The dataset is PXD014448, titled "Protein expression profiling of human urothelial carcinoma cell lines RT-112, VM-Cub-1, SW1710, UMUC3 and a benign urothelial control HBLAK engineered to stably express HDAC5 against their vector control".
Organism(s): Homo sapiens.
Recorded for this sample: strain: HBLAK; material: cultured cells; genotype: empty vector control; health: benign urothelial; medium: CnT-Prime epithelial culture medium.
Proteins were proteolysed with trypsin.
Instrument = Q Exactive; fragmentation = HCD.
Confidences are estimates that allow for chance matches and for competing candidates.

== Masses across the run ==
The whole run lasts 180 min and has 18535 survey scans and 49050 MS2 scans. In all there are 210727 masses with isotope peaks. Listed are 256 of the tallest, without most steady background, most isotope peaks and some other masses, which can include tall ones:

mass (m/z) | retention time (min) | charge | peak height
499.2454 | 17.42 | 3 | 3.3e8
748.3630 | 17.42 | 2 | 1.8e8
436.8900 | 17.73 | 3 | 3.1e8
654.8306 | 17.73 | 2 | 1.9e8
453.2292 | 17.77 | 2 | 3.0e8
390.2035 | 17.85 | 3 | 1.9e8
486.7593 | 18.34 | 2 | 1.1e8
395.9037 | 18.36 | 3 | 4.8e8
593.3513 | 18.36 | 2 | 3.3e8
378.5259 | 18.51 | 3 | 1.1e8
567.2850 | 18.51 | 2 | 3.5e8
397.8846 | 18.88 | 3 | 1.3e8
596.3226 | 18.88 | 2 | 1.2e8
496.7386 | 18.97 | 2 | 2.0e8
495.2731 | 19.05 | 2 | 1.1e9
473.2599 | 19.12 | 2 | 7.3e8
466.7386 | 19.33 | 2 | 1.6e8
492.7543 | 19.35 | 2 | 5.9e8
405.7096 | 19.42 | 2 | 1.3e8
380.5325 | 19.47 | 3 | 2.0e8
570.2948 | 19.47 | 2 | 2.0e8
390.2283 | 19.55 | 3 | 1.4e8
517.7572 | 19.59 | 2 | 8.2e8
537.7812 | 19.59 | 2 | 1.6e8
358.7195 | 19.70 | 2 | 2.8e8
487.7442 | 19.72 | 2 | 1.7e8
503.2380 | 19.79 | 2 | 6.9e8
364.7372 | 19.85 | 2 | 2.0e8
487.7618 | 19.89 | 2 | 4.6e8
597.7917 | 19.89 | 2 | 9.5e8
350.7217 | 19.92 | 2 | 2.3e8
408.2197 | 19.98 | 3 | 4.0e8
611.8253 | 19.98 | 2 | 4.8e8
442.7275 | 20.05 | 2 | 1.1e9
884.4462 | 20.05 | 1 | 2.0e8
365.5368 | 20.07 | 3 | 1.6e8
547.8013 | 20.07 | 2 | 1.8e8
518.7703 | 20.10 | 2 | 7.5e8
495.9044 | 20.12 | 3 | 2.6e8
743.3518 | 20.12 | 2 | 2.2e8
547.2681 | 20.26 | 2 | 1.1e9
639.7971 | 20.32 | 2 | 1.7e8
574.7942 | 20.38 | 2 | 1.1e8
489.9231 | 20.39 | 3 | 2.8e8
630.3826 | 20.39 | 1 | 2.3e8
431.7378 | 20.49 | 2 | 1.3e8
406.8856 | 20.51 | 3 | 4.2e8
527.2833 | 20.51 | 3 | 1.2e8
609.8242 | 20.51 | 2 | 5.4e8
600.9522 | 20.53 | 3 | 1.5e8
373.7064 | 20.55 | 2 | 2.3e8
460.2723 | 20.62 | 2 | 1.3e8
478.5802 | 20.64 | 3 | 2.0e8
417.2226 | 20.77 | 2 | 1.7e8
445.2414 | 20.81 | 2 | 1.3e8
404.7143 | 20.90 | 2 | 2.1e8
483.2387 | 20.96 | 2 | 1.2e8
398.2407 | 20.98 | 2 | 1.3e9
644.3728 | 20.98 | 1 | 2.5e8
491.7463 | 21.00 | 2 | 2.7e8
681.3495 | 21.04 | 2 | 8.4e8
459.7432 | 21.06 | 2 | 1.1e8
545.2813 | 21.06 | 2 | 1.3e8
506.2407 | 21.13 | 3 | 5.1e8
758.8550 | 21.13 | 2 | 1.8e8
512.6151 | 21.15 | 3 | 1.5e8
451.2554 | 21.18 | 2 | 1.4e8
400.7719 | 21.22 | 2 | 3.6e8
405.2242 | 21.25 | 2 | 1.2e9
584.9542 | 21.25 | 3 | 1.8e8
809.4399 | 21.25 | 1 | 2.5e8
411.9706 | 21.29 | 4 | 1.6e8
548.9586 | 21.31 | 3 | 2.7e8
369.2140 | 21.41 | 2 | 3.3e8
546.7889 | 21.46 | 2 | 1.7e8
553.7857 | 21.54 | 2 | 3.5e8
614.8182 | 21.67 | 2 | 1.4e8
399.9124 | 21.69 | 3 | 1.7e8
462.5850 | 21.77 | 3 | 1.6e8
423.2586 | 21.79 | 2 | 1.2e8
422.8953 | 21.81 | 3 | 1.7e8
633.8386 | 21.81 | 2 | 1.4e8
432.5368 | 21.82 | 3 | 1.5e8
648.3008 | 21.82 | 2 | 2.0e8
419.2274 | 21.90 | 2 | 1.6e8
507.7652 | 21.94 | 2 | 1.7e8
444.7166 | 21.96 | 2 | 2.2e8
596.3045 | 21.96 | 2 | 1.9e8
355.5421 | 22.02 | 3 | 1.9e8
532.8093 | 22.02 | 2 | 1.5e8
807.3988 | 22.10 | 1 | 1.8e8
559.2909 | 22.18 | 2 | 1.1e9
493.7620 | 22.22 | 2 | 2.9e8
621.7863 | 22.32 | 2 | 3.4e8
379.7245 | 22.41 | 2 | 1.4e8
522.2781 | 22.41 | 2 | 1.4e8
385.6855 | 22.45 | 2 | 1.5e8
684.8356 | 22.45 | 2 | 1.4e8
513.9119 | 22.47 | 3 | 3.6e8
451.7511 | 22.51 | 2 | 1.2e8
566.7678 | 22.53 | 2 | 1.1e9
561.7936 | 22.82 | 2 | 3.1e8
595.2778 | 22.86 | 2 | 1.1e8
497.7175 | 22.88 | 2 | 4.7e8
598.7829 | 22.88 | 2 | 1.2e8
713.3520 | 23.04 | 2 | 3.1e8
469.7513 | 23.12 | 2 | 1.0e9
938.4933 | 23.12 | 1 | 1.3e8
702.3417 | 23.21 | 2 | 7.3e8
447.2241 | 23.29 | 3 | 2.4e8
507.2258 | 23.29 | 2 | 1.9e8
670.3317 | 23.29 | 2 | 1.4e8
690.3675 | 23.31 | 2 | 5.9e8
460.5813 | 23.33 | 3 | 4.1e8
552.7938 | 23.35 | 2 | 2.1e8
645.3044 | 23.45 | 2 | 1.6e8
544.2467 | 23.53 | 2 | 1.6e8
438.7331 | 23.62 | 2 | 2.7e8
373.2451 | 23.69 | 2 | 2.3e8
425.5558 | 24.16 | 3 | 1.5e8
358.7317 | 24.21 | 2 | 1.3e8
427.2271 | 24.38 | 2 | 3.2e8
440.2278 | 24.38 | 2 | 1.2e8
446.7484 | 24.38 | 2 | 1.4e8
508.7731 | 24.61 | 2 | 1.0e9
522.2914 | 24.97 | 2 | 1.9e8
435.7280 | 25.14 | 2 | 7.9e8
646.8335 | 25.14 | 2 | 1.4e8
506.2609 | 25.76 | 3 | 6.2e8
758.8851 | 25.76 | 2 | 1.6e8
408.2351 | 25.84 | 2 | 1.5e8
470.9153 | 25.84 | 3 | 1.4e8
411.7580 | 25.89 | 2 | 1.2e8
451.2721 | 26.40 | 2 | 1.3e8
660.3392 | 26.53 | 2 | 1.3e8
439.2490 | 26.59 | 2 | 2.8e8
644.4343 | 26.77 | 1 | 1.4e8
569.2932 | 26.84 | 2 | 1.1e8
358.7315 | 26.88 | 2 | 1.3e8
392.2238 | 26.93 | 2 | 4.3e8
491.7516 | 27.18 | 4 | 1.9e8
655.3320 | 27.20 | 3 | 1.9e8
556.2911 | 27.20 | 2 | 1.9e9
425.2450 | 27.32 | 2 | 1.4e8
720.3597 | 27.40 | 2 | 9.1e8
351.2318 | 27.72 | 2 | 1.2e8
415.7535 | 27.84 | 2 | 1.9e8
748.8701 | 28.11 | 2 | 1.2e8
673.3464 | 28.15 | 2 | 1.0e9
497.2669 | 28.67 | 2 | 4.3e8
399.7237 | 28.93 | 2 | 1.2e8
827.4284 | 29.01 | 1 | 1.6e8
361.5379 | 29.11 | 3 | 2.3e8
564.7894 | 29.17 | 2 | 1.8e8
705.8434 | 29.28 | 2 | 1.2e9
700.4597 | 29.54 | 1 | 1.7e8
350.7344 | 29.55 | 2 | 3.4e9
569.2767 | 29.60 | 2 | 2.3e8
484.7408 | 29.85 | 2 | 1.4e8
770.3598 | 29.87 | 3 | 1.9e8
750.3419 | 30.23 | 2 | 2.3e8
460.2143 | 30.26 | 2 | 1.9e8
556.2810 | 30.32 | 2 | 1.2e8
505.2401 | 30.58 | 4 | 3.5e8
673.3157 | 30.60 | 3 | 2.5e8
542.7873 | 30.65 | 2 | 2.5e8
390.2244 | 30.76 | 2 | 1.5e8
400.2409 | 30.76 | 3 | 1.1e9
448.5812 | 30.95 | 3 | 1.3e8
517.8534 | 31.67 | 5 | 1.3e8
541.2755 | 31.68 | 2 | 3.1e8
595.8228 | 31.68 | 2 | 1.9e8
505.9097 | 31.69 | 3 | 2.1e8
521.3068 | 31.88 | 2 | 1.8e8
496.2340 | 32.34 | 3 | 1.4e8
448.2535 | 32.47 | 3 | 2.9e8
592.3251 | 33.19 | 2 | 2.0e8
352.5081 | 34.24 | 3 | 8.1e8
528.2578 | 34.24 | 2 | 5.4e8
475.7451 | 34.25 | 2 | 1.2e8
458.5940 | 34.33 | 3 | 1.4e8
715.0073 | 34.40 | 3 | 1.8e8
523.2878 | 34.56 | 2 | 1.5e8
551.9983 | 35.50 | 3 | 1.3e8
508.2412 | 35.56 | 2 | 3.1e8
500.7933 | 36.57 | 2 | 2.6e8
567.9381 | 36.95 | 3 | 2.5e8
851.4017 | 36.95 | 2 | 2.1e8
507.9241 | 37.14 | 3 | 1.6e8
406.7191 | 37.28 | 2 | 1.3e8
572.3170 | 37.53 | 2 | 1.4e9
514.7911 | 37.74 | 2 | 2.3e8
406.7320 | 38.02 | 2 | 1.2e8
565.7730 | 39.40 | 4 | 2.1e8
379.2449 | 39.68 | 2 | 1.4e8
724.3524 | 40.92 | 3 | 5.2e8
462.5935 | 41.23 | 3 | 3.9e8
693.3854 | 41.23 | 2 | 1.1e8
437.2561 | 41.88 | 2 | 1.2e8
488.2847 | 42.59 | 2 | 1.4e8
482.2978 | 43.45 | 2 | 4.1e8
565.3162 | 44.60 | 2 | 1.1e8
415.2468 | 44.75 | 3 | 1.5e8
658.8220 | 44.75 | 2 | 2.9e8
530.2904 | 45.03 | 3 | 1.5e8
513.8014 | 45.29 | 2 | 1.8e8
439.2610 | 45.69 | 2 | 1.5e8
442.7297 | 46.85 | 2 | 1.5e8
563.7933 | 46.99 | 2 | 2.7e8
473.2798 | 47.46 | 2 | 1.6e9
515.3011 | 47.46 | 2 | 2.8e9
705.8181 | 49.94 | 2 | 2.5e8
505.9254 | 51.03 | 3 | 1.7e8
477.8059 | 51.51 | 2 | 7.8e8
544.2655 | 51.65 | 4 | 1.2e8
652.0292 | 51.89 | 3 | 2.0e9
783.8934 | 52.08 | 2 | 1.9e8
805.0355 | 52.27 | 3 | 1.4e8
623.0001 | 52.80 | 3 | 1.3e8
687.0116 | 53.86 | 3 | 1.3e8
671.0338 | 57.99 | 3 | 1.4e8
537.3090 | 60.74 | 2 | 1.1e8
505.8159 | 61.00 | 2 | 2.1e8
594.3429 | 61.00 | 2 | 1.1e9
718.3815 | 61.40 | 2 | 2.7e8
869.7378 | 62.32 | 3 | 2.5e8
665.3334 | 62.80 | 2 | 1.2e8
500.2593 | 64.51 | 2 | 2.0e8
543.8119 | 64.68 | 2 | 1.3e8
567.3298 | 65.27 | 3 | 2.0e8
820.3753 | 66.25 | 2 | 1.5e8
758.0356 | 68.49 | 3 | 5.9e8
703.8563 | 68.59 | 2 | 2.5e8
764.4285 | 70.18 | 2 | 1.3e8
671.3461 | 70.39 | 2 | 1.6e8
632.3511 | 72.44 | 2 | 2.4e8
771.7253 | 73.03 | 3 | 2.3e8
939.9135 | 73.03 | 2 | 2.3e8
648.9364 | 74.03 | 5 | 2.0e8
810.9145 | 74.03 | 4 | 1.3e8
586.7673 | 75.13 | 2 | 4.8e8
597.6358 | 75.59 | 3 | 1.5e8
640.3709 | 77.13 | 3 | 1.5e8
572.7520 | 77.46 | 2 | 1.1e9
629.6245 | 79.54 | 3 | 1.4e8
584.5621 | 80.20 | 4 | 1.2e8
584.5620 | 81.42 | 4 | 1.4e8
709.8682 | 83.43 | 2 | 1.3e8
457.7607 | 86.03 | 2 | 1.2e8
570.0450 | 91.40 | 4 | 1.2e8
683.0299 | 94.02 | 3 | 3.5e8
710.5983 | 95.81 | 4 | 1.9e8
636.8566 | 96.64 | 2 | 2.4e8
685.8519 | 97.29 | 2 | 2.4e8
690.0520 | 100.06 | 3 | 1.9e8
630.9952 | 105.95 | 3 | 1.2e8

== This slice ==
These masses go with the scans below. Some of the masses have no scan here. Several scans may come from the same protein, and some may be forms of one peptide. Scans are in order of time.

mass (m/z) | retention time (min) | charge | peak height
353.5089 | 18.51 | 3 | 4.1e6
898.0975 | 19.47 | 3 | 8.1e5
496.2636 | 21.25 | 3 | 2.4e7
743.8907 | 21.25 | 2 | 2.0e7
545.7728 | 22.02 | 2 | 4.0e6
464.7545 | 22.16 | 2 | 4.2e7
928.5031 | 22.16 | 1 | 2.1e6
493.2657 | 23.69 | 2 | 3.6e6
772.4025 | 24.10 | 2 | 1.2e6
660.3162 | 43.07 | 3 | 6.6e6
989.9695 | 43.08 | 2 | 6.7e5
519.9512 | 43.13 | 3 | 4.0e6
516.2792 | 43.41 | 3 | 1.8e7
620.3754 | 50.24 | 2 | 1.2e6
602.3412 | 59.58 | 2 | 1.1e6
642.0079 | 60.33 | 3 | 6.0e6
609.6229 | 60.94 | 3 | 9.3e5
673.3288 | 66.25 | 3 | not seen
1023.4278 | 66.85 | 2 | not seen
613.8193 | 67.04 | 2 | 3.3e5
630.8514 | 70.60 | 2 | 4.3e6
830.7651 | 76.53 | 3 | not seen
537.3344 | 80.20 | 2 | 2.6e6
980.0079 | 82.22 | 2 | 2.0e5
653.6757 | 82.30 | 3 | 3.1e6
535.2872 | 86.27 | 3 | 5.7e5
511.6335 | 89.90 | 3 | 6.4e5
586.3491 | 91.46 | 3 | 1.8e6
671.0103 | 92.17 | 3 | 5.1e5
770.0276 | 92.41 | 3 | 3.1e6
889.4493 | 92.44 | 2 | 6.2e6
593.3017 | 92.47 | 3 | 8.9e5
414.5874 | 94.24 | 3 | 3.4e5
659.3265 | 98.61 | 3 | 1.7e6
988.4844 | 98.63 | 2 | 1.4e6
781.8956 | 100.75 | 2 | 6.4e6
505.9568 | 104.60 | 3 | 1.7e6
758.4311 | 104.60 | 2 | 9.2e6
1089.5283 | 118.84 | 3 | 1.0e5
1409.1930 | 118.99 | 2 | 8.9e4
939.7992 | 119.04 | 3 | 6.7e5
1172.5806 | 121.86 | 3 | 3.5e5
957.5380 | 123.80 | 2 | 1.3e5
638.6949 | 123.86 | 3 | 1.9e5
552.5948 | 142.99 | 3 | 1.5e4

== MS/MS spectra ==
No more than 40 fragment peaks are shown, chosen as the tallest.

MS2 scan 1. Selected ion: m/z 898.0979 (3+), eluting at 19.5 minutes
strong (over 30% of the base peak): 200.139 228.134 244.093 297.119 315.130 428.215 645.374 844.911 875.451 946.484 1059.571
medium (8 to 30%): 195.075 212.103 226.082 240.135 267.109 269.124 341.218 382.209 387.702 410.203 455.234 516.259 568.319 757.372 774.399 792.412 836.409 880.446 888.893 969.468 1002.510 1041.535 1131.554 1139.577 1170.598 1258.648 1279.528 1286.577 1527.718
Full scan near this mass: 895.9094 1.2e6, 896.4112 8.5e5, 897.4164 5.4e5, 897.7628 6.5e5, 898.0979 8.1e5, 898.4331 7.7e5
Putative peptide: not identified

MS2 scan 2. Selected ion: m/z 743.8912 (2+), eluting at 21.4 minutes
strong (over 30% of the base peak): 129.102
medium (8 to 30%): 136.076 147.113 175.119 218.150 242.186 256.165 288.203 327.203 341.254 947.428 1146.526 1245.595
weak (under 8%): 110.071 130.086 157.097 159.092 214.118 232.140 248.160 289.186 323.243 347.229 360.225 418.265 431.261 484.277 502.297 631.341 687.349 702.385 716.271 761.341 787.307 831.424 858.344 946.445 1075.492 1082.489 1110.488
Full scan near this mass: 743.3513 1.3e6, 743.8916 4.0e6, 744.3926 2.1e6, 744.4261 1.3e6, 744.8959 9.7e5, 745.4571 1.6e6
Putative peptide: IKVAEDEAEAAAAAK [99%]
From: Amino acid transporter heavy chain SLC3A2 (SLC3A2, P08195)
Fragment assignments: y1 (147.113), y2 (218.150), y3 (289.186), y4 (360.225), y5 (431.261), y6 (502.297), y7 (631.341), y8 (702.385), y9 (831.424), y10 (946.445), y11 (1075.492), y12 (1146.526), y13 (1245.595), y14^2 (687.349), b2 (242.186), b3 (341.254), y1-18 (129.102), y1-17 (130.086), b3-18 (323.243), internal AAA (214.118)

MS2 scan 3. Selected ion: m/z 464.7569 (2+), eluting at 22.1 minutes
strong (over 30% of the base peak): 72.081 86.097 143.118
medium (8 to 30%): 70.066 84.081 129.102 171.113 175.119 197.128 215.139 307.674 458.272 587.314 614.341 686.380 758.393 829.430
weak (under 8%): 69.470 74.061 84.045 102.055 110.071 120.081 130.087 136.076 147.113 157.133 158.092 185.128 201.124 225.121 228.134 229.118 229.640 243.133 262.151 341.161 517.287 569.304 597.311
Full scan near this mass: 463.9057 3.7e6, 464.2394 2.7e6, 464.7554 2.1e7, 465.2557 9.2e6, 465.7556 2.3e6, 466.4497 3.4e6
Putative peptide: VAGSPGWVR [90%]
From: Amino acid transporter heavy chain SLC3A2 (SLC3A2, P08195)
Fragment assignments: y1 (175.119), y4 (517.287), y5 (614.341), y5^2 (307.674), y7 (758.393), y8 (829.430), b2 (171.113), b3 (228.134), y1-17 (158.092), y5-17 (597.311), a2 (143.118), internal PGW (341.161), immonium P (70.066), immonium V (72.081)

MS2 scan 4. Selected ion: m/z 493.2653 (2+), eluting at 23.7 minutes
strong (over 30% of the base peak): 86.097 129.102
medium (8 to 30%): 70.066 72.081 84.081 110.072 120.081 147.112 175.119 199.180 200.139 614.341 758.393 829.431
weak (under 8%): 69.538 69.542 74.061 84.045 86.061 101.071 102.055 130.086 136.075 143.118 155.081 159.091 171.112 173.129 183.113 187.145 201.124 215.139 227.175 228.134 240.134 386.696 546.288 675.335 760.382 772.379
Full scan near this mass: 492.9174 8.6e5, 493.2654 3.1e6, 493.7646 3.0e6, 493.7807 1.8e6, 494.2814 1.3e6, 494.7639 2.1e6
Against scan 3, this peptide measures about 57.02 Da heavier. Recurring here: scan 3's y1, y5, y7 and y8. Shifted by that mass: that scan's b2 to 228.134.
Putative peptide: (cam)-VAGSPGWVR [60%]
From: Amino acid transporter heavy chain SLC3A2 (SLC3A2, P08195), if the peptide is right
Fragment assignments: y1 (175.119), y5 (614.341), y7 (758.393), y8 (829.431), b2 (228.134), a1 (129.102), a2 (200.139), internal PG (155.081), immonium P (70.066), immonium V (72.081), immonium W (159.091)

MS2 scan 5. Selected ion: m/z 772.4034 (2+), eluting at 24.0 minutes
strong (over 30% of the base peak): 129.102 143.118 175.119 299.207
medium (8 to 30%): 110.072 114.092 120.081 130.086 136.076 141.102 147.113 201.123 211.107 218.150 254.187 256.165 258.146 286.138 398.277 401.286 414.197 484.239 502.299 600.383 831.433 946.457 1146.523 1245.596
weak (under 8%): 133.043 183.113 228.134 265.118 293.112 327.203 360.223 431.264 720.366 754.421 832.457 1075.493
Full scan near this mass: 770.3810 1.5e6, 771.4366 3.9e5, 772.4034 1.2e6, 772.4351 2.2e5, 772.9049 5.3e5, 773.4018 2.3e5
Against scan 2, the neutral mass is about 57.02 Da heavier. Recurring here: that scan's y4, y5, y6, y9, y10, y11, y12 and y13. Moved by the same mass: that scan's b2 to 299.207, b3 to 398.277.
Putative peptide: (cam)-IKVAEDEAEAAAAAK [70%] or IK(cam)VAEDEAEAAAAAK [5%]
The peaks do not settle the modification site.
From: Amino acid transporter heavy chain SLC3A2 (SLC3A2, P08195), if the peptide is right
Fragment assignments for the leading candidate: y1 (147.113), y2 (218.150), y4 (360.223), y5 (431.264), y6 (502.299), y9 (831.433), y10 (946.457), y11 (1075.493), y12 (1146.523), y13 (1245.596), b2 (299.207), b3 (398.277), y1-18 (129.102), y1-17 (130.086), y2-17 (201.123), a1 (143.118)

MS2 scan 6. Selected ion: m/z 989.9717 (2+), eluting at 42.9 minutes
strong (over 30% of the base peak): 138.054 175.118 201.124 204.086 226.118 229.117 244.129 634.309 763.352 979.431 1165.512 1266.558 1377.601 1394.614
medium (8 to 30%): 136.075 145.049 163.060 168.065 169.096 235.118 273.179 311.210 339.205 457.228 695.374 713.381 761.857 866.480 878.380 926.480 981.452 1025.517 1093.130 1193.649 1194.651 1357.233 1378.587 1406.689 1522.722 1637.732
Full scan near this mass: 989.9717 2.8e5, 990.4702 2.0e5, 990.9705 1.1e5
Putative peptide: DLIDKQTWTDEGSVSER [99%]
From: Endoplasmic reticulum aminopeptidase 1 (ERAP1, Q9NZ08)
Fragment assignments: y1 (175.118), y6 (634.309), y7 (763.352), y8 (878.380), y9 (979.431), y10 (1165.512), y11 (1266.558), y12 (1394.614), y13 (1522.722), y13^2 (761.857), y14 (1637.732), b2 (229.117), b4 (457.228), b6 (713.381), y12-17 (1377.601), b6-18 (695.374), a2 (201.124), prec-17^2 (981.452), internal DK (244.129)

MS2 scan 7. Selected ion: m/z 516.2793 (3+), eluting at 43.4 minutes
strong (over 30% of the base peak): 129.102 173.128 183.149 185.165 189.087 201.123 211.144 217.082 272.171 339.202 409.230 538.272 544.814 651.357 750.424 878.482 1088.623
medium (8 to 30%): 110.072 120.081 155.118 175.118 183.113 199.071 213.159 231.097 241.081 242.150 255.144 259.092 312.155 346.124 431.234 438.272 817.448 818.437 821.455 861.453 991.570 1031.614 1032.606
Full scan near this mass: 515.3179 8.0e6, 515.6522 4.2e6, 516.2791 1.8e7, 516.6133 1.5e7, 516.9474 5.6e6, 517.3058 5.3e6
Putative peptide: LSEEPLQVLEHPR [99%]
From: Endoplasmic reticulum aminopeptidase 1 (ERAP1, Q9NZ08)
Fragment assignments: y1 (175.118), y2 (272.171), y3 (409.230), y4 (538.272), y5 (651.357), y6 (750.424), y7 (878.482), y8 (991.570), y9 (1088.623), y9^2 (544.814), b2 (201.123), y2-17 (255.144), y7-17 (861.453), y7-17^2 (431.234), b2-18 (183.113), b3-18 (312.155), a2 (173.128), internal PL-28 (183.149), internal VL-28 (185.165), internal SE-28 (189.087), internal SE-18 (199.071), internal PL (211.144), internal VL (213.159), internal SE (217.082), internal EE-28 (231.097), internal EE-18 (241.081), internal LQ (242.150), internal EE (259.092), internal PLQ (339.202), internal SEE (346.124), internal PLQV (438.272), immonium H (110.072)

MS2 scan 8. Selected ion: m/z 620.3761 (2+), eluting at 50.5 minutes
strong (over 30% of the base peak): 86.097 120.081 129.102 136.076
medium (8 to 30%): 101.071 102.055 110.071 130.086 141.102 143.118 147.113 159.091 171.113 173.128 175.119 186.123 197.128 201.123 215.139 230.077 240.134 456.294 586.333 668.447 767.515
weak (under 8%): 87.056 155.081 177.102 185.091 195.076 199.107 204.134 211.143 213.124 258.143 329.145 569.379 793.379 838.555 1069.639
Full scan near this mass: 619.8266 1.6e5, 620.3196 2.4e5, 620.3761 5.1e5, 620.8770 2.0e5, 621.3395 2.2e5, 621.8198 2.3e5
Putative peptide: VASGSAVVLPLAR [99%]
From: Interferon alpha-inducible protein 27, mitochondrial (IFI27, P40305)
Fragment assignments: y1 (175.119), y4 (456.294), y5 (569.379), y6 (668.447), y7 (767.515), y8 (838.555), y11 (1069.639), b2 (171.113), b3 (258.143), b3-18 (240.134), a2 (143.118), immonium L/I (86.097)

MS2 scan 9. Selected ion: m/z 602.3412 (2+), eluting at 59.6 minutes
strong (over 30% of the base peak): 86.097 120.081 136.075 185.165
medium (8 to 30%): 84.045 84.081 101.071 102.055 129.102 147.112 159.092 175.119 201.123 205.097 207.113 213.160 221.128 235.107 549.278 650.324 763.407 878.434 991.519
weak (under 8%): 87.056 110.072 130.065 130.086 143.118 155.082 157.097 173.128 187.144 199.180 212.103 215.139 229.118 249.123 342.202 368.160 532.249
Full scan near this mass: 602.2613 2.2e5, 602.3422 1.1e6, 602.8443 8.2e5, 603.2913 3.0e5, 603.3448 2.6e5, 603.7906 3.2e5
Putative peptide: VILDLTPNYR [99%]
From: Amino acid transporter heavy chain SLC3A2 (SLC3A2, P08195)
Fragment assignments: y1 (175.119), y4 (549.278), y5 (650.324), y6 (763.407), y7 (878.434), y8 (991.519), b2 (213.160), y4-17 (532.249), a2 (185.165), internal LT-28 (187.144), internal LD-28 (201.123), internal PN (212.103), internal LT (215.139), internal LD (229.118), internal ILD (342.202), immonium L/I (86.097), immonium N (87.056), immonium Y (136.075)

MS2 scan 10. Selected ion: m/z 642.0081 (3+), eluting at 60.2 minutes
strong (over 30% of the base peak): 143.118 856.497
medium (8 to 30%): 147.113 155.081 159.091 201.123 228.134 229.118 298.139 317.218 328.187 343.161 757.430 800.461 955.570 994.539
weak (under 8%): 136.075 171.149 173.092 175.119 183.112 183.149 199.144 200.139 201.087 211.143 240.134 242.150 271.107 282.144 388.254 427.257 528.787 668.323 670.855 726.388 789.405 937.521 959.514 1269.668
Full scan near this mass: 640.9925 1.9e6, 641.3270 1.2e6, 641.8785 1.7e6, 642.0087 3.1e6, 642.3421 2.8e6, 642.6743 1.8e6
Putative peptide: (cam)-IGDLQAFQGHGAGNLAGLK [70%]
From: Amino acid transporter heavy chain SLC3A2 (SLC3A2, P08195), if the peptide is right
Fragment assignments: y1 (147.113), y3 (317.218), y4 (388.254), y9 (800.461), y10 (937.521), y11 (994.539), y13 (1269.668), y14^2 (670.855), b2 (228.134), b3 (343.161), a1 (143.118), a2 (200.139), internal DL-28 (201.123), internal DL (229.118), internal LQ (242.150)

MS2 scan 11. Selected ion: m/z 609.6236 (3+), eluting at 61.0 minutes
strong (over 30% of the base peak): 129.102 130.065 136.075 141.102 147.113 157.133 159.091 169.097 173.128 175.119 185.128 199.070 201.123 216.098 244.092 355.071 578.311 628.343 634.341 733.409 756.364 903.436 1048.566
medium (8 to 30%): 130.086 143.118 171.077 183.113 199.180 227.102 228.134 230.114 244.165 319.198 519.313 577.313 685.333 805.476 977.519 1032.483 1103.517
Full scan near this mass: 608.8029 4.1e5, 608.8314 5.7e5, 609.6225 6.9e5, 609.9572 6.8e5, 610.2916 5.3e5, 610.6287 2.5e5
Putative peptide: (cam)-GENSWFSTQVDTVATK [35%]
From: Amino acid transporter heavy chain SLC3A2 (SLC3A2, P08195), if the peptide is right
Fragment assignments: y1 (147.113), y3 (319.198), y5 (519.313), y6 (634.341), y7 (733.409), b2 (244.092), y1-18 (129.102), y1-17 (130.086), y4-17^2 (201.123), a2 (216.098), immonium W (159.091)

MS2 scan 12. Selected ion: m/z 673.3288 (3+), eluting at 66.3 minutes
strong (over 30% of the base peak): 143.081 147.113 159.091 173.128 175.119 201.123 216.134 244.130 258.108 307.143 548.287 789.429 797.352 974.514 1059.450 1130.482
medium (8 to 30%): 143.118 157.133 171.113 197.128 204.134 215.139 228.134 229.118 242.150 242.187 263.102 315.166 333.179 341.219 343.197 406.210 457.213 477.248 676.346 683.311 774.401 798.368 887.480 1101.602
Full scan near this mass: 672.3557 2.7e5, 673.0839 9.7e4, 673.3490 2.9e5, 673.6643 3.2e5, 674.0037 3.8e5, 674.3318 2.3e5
Putative peptide: NRDAPEGGFDAVLQAAVC(cam)K [99%]
From: Integrin beta-5 (ITGB5, P18084)
Fragment assignments: y1 (147.113), y2 (307.143), y3 (406.210), y4 (477.248), y5 (548.287), y6 (676.346), y7 (789.429), b4 (457.213), b6 (683.311), b8 (797.352), b10 (1059.450), b11 (1130.482), b16-17^2 (798.368), internal AAV (242.150), internal VLQ (341.219)
Likely interfering peptide: AADISLDNLVEGK [z=2] - b2 (143.081), y2 (204.134), b3 (258.108), y3 (333.179), y7 (774.401), y8 (887.480), y9 (974.514)

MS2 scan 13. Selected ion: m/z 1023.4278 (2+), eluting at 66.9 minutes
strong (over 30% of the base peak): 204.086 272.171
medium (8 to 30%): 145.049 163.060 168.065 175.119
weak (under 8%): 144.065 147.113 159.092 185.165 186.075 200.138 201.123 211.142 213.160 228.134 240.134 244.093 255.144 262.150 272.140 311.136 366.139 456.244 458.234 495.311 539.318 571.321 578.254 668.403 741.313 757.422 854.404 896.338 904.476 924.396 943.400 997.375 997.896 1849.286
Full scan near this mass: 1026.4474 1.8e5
Putative peptide: unassigned

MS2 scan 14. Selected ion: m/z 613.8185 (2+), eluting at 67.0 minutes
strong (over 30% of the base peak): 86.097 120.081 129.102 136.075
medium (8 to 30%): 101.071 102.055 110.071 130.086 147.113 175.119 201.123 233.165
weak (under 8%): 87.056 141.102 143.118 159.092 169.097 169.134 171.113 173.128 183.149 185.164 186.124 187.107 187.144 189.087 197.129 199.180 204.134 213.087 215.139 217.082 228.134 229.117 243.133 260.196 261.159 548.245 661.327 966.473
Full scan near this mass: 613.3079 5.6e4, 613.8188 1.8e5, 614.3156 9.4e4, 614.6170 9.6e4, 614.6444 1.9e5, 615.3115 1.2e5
Putative peptide: FLEEYDAVLK [90%]
From: Zinc transporter ZIP10 (SLC39A10, Q9ULF5)
Fragment assignments: y1 (147.113), y2 (260.196), y8 (966.473), b2 (261.159), y1-18 (129.102), y1-17 (130.086), a2 (233.165), internal AV-28 (143.118), internal AV (171.113), internal LE-28 (215.139), internal LE (243.133), immonium L/I (86.097), immonium E (102.055), immonium F (120.081), immonium Y (136.075)

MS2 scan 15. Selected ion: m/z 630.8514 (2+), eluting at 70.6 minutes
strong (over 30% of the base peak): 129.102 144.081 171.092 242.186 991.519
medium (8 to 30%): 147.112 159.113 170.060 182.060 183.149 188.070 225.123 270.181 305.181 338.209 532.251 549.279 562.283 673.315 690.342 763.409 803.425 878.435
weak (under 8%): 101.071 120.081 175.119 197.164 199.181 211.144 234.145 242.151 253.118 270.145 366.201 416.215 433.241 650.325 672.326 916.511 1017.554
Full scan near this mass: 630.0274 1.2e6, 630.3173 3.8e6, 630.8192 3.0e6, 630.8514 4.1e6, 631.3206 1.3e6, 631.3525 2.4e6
Relative to scan 9, this peptide measures about 57.02 Da heavier. Recurring here: scan 9's y1, y4, y5, y6, y7 and y8. Shifted by that mass: that scan's b2 to 270.181.
Putative peptide: (cam)-VILDLTPNYR [65%]
From: Amino acid transporter heavy chain SLC3A2 (SLC3A2, P08195), if the peptide is right
Fragment assignments: y1 (175.119), y4 (549.279), y5 (650.325), y6 (763.409), y7 (878.435), y8 (991.519), b2 (270.181), y4-17 (532.251), a1 (129.102), a2 (242.186)

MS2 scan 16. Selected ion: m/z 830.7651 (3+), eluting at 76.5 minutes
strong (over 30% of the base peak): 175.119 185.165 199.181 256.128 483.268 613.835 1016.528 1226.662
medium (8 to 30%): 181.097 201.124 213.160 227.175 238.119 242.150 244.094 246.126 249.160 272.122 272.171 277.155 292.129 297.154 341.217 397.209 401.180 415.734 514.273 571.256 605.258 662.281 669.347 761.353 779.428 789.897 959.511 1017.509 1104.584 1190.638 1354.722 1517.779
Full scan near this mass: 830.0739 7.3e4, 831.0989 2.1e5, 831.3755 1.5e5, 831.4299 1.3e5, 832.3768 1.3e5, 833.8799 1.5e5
Putative peptide: LVPASYADGVYQPLGEPHLPNPR [90%]
From: Dual oxidase 1 (DUOX1, Q9NRD9)
Fragment assignments: y1 (175.119), y2 (272.171), y4 (483.268), y7^2 (415.734), y8 (959.511), y9 (1016.528), y11 (1226.662), y11^2 (613.835), y12 (1354.722), y13 (1517.779), b2 (213.160), y12-17^2 (669.347), a2 (185.165), internal PAS-18 (238.119), internal ADG (244.094), internal PAS (256.128), internal DGV (272.122), internal YQ (292.129), internal PLGE (397.209), internal PASYAD (605.258)

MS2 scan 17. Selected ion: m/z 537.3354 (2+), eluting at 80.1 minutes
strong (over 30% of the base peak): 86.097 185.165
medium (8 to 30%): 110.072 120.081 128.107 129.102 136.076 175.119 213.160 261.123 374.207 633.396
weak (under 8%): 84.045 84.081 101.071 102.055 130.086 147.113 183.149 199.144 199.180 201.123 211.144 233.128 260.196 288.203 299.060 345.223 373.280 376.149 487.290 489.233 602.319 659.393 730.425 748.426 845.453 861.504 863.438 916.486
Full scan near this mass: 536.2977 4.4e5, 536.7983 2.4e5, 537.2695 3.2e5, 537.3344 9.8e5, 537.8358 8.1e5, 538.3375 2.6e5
Putative peptide: LVLDPYLLK [99%]
From: Small ribosomal subunit protein uS17m (MRPS17, Q9Y2R5)
Fragment assignments: y1 (147.113), y2 (260.196), y3 (373.280), y5 (633.396), y6 (748.426), y7 (861.504), b2 (213.160), y1-18 (129.102), y1-17 (130.086), a2 (185.165), internal PY-28 (233.128), internal PY (261.123), internal PYL (374.207), internal DPY (376.149), internal PYLL (487.290), internal LDPY (489.233), immonium K-17 (84.081), immonium L/I (86.097), immonium Y (136.076)

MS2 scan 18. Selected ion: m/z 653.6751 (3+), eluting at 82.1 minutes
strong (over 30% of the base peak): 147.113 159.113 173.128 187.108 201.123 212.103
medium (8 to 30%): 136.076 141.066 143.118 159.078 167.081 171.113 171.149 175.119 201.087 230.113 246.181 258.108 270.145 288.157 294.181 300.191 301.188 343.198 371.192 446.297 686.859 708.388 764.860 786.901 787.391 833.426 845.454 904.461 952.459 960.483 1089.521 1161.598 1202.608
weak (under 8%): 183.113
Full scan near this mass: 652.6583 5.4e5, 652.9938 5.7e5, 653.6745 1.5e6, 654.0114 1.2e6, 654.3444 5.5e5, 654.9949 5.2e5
Putative peptide: SVTVAEGLIEDHFDVTVK [99%]
From: Endoplasmic reticulum aminopeptidase 1 (ERAP1, Q9NZ08)
Fragment assignments: y1 (147.113), y2 (246.181), y4 (446.297), y6 (708.388), y7 (845.454), y8 (960.483), y9 (1089.521), y10 (1202.608), y12^2 (686.859), y14^2 (786.901), b2 (187.108), b3 (288.157), b3-18 (270.145), a2 (159.113), internal VA-28 (143.118), internal VA (171.113), internal VT-28 (173.128), internal VT-18 (183.113), internal AE (201.087), internal VT (201.123), internal AEG (258.108), internal VTV (300.191), internal AEGL (371.192)

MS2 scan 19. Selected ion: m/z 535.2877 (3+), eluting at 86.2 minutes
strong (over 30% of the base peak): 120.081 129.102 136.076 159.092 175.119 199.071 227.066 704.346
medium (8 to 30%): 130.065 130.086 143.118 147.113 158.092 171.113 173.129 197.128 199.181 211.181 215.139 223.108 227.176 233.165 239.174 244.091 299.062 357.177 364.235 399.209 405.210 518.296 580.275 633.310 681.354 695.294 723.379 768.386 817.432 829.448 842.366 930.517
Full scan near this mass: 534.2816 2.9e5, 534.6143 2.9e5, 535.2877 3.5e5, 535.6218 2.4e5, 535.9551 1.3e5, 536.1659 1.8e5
Putative peptide: LLHPDFISYLTER [99%]
From: Alpha-N-acetylgalactosaminide alpha-2,6-sialyltransferase 2 (ST6GALNAC2, Q9UJ37)
Fragment assignments: y1 (175.119), y3 (405.210), y4 (518.296), y5 (681.354), y6 (768.386), b2 (227.176), b3 (364.235), b6 (723.379), y1-17 (158.092), a2 (199.181), immonium F (120.081), immonium Y (136.076)

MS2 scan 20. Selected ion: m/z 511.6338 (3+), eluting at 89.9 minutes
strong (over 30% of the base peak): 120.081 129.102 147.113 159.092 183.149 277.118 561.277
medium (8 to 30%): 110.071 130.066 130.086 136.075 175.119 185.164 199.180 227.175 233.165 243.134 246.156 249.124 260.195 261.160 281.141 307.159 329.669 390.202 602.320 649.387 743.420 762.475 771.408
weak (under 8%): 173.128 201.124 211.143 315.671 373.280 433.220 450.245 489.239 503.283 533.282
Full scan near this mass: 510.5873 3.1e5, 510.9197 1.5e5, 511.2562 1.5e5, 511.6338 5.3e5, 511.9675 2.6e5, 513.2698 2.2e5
Putative peptide: FREQPLLFELLK [99%]
From: Integrator complex subunit 5 (INTS5, Q6P9B9)
Fragment assignments: y1 (147.113), y2 (260.195), y3 (373.280), y5 (649.387), y6 (762.475), b3 (433.220), b4 (561.277), b4^2 (281.141), b5^2 (329.669), b6 (771.408), y1-18 (129.102), y1-17 (130.086), a4 (533.282), a6 (743.420), internal PL-28 (183.149), internal LL-28 (199.180), internal PL (211.143), internal LL (227.175), internal LF-28 (233.165), internal EL (243.134), internal FE-28 (249.124), internal LF (261.160), internal FE (277.118), internal LFE (390.202), internal LLFE (503.283), immonium F (120.081)

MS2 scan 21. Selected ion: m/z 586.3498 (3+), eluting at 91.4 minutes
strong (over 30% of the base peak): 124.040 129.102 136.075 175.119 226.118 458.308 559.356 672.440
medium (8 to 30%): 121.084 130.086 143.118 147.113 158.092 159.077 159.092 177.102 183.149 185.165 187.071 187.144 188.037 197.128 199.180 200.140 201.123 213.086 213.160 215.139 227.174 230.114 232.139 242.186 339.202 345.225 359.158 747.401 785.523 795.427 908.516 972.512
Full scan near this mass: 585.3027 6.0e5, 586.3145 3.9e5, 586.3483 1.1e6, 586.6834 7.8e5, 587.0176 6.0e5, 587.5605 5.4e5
Putative peptide: IKTQEFPQILTLIGR [99%]
From: Endoplasmic reticulum aminopeptidase 1 (ERAP1, Q9NZ08)
Fragment assignments: y1 (175.119), y2 (232.139), y3 (345.225), y4 (458.308), y5 (559.356), y6 (672.440), y7 (785.523), b2 (242.186), b6 (747.401), b8 (972.512), y1-17 (158.092), internal PQI (339.202), internal TQE (359.158)

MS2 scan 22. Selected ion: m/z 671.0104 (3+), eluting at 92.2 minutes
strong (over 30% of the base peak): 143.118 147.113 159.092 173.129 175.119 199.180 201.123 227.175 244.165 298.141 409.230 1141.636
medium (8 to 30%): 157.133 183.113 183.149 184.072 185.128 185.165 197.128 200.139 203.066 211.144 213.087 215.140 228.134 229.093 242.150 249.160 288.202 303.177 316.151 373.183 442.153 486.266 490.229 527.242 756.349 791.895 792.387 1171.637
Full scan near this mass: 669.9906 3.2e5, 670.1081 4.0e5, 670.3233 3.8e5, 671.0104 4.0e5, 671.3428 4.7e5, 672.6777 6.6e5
Putative peptide: DSLLSGC(cam)HPGFGPLGVELR [90%]
From: DNA polymerase subunit gamma-2 (POLG2, Q9UHN1)
Fragment assignments: y1 (175.119), y2 (288.202), y11 (1141.636), y15^2 (791.895), b2 (203.066), b3 (316.151), b3-18 (298.141), internal SGC(cam)H (442.153)

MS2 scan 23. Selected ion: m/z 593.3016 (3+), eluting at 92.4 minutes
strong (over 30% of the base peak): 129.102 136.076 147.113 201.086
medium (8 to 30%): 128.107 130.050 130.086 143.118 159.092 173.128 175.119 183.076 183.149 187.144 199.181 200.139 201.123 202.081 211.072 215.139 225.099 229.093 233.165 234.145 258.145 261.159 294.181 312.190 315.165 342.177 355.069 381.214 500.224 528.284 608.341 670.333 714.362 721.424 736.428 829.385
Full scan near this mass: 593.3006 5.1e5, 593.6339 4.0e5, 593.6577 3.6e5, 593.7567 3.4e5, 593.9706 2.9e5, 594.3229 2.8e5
Putative peptide: NNLC(cam)PSGSNIISNLFK [90%]
From: CD81 antigen (CD81, P60033)
Fragment assignments: y1 (147.113), y2 (294.181), y4^2 (261.159), y5 (608.341), y6 (721.424), b2 (229.093), b3 (342.177), y1-18 (129.102), y1-17 (130.086), internal SNI (315.165)

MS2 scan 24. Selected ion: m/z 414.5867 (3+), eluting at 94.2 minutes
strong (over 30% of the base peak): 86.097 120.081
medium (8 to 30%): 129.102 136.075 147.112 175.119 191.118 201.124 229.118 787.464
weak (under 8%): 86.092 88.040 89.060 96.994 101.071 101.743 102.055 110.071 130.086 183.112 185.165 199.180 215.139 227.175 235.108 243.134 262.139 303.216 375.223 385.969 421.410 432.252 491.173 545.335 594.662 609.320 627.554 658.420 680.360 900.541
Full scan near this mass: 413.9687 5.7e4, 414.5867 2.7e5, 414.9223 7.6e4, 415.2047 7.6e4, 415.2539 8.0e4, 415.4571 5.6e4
Putative peptide: LDILELLEKR [99%]
From: Origin recognition complex subunit 4 (ORC4, O43929)
Fragment assignments: y1 (175.119), y2 (303.216), y3 (432.252), y4 (545.335), y5 (658.420), y6 (787.464), y7 (900.541), b2 (229.118), a2 (201.124), internal IL-28 (199.180), internal LE-28 (215.139), internal IL (227.175), internal LE (243.134), immonium L/I (86.097), immonium D (88.040), immonium E (102.055)

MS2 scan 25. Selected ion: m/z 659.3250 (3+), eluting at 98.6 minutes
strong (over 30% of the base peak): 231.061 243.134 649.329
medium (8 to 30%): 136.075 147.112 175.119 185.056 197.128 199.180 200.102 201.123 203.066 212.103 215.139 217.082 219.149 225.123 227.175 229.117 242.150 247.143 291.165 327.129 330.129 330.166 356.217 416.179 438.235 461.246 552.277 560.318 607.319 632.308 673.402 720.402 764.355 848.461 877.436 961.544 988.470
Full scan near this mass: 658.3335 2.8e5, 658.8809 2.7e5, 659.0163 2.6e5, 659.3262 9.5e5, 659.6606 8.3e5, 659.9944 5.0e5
Putative peptide: DDVAQTDLLQIDPNFGSK [99%]
From: Amino acid transporter heavy chain SLC3A2 (SLC3A2, P08195)
Fragment assignments: y1 (147.112), y3 (291.165), y4 (438.235), y5 (552.277), y6 (649.329), y7 (764.355), y8 (877.436), b2 (231.061), b3 (330.129), y6-17 (632.308), y9-17 (988.470), a2 (203.066), internal LL-28 (199.180), internal AQ (200.102), internal DL-28 (201.123), internal PN (212.103), internal TD (217.082), internal LL (227.175), internal DL (229.117), internal LQ (242.150), internal DPN (327.129), internal TDL (330.166), internal AQTD (416.179)

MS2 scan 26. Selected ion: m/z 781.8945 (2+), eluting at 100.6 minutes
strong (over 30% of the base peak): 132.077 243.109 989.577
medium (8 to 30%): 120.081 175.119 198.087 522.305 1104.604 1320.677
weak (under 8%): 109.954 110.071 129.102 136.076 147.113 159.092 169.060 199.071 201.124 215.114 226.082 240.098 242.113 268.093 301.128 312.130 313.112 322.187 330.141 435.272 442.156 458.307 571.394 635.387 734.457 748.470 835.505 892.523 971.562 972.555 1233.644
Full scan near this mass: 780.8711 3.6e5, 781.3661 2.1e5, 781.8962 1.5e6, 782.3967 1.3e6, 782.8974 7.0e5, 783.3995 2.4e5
Putative peptide: (cam)-GQSEDPGSLLSLFR [65%]
From: Amino acid transporter heavy chain SLC3A2 (SLC3A2, P08195), if the peptide is right
Fragment assignments: y1 (175.119), y2 (322.187), y3 (435.272), y4 (522.305), y5 (635.387), y6 (748.470), y7 (835.505), y8 (892.523), y9 (989.577), y10 (1104.604), y11 (1233.644), y12 (1320.677), b2 (243.109), b3 (330.141), y9-18 (971.562), y9-17 (972.555), b2-17 (226.082), b3-18 (312.130), b3-17 (313.112), b4-17 (442.156), a2 (215.114), internal SL (201.124), internal PGS (242.113), immonium F (120.081)

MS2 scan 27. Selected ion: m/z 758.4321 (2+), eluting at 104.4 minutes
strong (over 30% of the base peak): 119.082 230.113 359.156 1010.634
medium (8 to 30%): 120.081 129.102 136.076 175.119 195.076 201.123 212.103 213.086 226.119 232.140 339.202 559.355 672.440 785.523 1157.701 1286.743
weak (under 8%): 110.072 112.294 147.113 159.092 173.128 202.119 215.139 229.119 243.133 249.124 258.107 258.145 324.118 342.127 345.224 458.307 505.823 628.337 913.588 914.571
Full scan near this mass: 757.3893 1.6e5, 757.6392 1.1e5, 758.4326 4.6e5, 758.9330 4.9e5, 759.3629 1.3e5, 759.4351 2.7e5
Against scan 21, this peptide measures about 241.18 Da lighter. Shared peaks include that scan's y1, y2, y3, y4, y5, y6 and y7.
Putative peptide: TQEFPQILTLIGR [99%]
From: Endoplasmic reticulum aminopeptidase 1 (ERAP1, Q9NZ08)
Fragment assignments: y1 (175.119), y2 (232.140), y3 (345.224), y4 (458.307), y5 (559.355), y6 (672.440), y7 (785.523), y8 (913.588), y9 (1010.634), y9^2 (505.823), y10 (1157.701), y11 (1286.743), b2 (230.113), b3 (359.156), b2-18 (212.103), b2-17 (213.086), b3-17 (342.127), a2 (202.119), internal LT (215.139), internal PQ (226.119), internal QE (258.107), internal PQI (339.202), immonium F (120.081)

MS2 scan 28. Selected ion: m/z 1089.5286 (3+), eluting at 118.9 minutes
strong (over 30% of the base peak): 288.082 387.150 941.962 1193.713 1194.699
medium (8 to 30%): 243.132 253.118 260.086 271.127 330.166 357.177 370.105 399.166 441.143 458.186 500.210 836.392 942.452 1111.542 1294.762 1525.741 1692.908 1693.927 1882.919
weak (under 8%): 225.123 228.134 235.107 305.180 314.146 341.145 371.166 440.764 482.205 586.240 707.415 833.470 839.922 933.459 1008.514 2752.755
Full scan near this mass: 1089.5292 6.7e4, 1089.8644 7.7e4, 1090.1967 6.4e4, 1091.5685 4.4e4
Putative peptide: (cam)-DDVAQTDLLQIDPNFGSKEDFDSLLQSAK [40%]
From: Amino acid transporter heavy chain SLC3A2 (SLC3A2, P08195), if the peptide is right
Fragment assignments: y3 (305.180), y17 (1882.919), y17^2 (941.962), b2 (288.082), b3 (387.150), b4 (458.186), b5 (586.240), y17-17^2 (933.459), y20-17^2 (1111.542), a2 (260.086), internal TDL (330.166), internal QID (357.177)

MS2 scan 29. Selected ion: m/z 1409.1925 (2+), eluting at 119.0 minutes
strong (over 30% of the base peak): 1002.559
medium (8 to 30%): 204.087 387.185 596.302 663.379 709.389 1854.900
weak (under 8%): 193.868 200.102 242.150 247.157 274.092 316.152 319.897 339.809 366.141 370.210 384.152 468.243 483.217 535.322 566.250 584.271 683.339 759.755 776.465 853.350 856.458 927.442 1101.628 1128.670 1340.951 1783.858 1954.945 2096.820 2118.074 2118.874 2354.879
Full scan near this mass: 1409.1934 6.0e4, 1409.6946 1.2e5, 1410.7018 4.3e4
Putative peptide: SLDAQSVYVATDSESYVPELQQLFK [90%]
From: GDP-fucose protein O-fucosyltransferase 1 (POFUT1, Q9H488)
Fragment assignments: y4 (535.322), y5 (663.379), y6 (776.465), y8 (1002.559), y9 (1101.628), y15 (1783.858), y16 (1854.900), b3 (316.152), b4 (387.185), b6-18 (584.271), b7-18 (683.339), internal AQ (200.102), internal LQ (242.150), internal PELQ (468.243), internal PELQQ (596.302), internal PELQQL (709.389)

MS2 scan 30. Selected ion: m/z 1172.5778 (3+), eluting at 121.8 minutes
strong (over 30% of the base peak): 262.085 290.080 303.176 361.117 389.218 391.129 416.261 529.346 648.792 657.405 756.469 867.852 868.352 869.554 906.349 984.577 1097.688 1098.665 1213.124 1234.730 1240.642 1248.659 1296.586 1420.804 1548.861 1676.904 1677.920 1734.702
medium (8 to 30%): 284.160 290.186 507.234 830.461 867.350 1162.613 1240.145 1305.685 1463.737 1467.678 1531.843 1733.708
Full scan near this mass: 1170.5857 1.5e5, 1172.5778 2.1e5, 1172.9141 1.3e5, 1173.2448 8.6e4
Putative peptide: LSTC(cam)EAEDIATYEQNLQQWHLDLVQLIQR picked at isotope +1 [85%]
From: Small ribosomal subunit protein mS27 (MRPS27, Q92552)
Fragment assignments: y2 (303.176), y3 (416.261), y4 (529.346), y5 (657.405), y6 (756.469), y7 (869.554), y8 (984.577), y10 (1234.730), y11 (1420.804), y12 (1548.861), y13 (1676.904), y18^2 (1162.613), y19^2 (1213.124), y20^2 (1248.659), b8 (906.349), y12-17 (1531.843), y13-17^2 (830.461), y20-17^2 (1240.145), b3-18 (284.160), internal TC(cam) (262.085), internal C(cam)E (290.080), internal C(cam)EA (361.117), internal TC(cam)E (391.129), y20-17^2 isotope (1240.642), y13 isotope (1677.920)

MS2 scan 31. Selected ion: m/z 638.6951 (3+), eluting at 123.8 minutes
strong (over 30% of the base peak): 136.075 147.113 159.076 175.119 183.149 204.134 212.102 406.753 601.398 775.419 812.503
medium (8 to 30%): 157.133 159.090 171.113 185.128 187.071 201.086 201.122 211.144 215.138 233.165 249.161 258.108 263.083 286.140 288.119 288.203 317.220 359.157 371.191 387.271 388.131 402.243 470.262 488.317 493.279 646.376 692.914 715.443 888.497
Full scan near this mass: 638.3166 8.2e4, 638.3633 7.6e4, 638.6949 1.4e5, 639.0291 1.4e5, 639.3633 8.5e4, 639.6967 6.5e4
Putative peptide: VAGLESLGDLFPNLTVIR [99%]
From: Insulin-like growth factor 1 receptor (IGF1R, P08069)
Fragment assignments: y1 (175.119), y2 (288.203), y3 (387.271), y4 (488.317), y5 (601.398), y6 (715.443), y7 (812.503), y7^2 (406.753), b2 (171.113), b5 (470.262), internal LGD (286.140), internal AGLE (371.191)

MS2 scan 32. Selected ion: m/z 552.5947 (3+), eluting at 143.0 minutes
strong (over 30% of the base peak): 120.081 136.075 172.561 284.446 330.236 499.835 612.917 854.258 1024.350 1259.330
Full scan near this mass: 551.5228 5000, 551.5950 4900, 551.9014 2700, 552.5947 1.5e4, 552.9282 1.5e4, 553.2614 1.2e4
Putative peptide: unidentified

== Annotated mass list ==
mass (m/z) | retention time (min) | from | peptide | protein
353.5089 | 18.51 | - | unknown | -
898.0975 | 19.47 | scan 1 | unknown | -
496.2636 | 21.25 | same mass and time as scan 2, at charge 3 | IKVAEDEAEAAAAAK | SLC3A2
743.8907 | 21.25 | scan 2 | IKVAEDEAEAAAAAK | SLC3A2
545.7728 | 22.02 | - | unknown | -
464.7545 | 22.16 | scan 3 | VAGSPGWVR | SLC3A2
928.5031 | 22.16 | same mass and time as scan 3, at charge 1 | VAGSPGWVR | SLC3A2
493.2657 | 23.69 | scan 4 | (cam)-VAGSPGWVR (uncertain) | SLC3A2, if the peptide is right
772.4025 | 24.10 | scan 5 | (cam)-IKVAEDEAEAAAAAK (uncertain) | SLC3A2, if the peptide is right
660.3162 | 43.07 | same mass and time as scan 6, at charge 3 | DLIDKQTWTDEGSVSER | ERAP1
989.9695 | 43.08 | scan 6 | DLIDKQTWTDEGSVSER | ERAP1
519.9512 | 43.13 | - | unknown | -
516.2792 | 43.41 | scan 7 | LSEEPLQVLEHPR | ERAP1
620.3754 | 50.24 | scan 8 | VASGSAVVLPLAR | IFI27
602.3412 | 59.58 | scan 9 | VILDLTPNYR | SLC3A2
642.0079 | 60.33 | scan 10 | (cam)-IGDLQAFQGHGAGNLAGLK (uncertain) | SLC3A2, if the peptide is right
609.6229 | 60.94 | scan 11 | (cam)-GENSWFSTQVDTVATK (only a guess) | SLC3A2, if the peptide is right
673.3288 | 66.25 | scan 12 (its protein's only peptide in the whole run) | NRDAPEGGFDAVLQAAVC(cam)K | ITGB5 (rests on one peptide)
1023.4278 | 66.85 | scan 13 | unknown | -
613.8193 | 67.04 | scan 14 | FLEEYDAVLK | SLC39A10
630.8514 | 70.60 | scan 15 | (cam)-VILDLTPNYR (uncertain) | SLC3A2, if the peptide is right
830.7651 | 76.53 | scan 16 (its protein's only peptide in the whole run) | LVPASYADGVYQPLGEPHLPNPR | DUOX1 (rests on one peptide)
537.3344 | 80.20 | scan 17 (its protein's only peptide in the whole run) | LVLDPYLLK | MRPS17 (rests on one peptide)
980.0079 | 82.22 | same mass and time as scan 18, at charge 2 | SVTVAEGLIEDHFDVTVK | ERAP1
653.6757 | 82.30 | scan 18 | SVTVAEGLIEDHFDVTVK | ERAP1
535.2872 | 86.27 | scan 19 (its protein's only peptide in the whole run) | LLHPDFISYLTER | ST6GALNAC2 (rests on one peptide)
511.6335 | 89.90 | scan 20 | FREQPLLFELLK | INTS5
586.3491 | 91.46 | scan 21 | IKTQEFPQILTLIGR | ERAP1
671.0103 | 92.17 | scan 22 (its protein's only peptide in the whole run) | DSLLSGC(cam)HPGFGPLGVELR | POLG2 (rests on one peptide)
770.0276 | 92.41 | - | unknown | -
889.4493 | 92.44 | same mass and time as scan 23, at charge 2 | NNLC(cam)PSGSNIISNLFK | CD81
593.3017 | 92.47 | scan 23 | NNLC(cam)PSGSNIISNLFK | CD81
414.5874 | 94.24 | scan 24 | LDILELLEKR | ORC4
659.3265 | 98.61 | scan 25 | DDVAQTDLLQIDPNFGSK | SLC3A2
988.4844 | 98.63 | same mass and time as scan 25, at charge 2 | DDVAQTDLLQIDPNFGSK | SLC3A2
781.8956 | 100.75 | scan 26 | (cam)-GQSEDPGSLLSLFR (uncertain) | SLC3A2, if the peptide is right
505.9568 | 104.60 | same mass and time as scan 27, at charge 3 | TQEFPQILTLIGR | ERAP1
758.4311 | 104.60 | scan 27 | TQEFPQILTLIGR | ERAP1
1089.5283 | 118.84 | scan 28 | (cam)-DDVAQTDLLQIDPNFGSKEDFDSLLQSAK (only a guess) | SLC3A2, if the peptide is right
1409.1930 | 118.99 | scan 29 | SLDAQSVYVATDSESYVPELQQLFK | POFUT1
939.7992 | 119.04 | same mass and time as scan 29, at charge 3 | SLDAQSVYVATDSESYVPELQQLFK | POFUT1
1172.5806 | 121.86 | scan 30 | LSTC(cam)EAEDIATYEQNLQQWHLDLVQLIQR picked at isotope +1 | MRPS27
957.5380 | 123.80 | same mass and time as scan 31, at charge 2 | VAGLESLGDLFPNLTVIR | IGF1R
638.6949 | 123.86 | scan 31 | VAGLESLGDLFPNLTVIR | IGF1R
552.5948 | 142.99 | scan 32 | unknown | -

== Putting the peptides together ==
- Scans 2, 3, 9 and 25: 4 peptides of Amino acid transporter heavy chain SLC3A2 (SLC3A2, P08195). These scans cover residues 146-160, 172-180, 270-287 and 304-313 of its 630 residues. Scans 4, 5, 10, 11, 15, 26 and 28 may belong here too.
- Scans 6, 7, 18, 21 and 27: 5 peptides of Endoplasmic reticulum aminopeptidase 1 (ERAP1, Q9NZ08). These scans cover residues 115-127, 224-241, 709-725 and 827-841 of its 941 residues.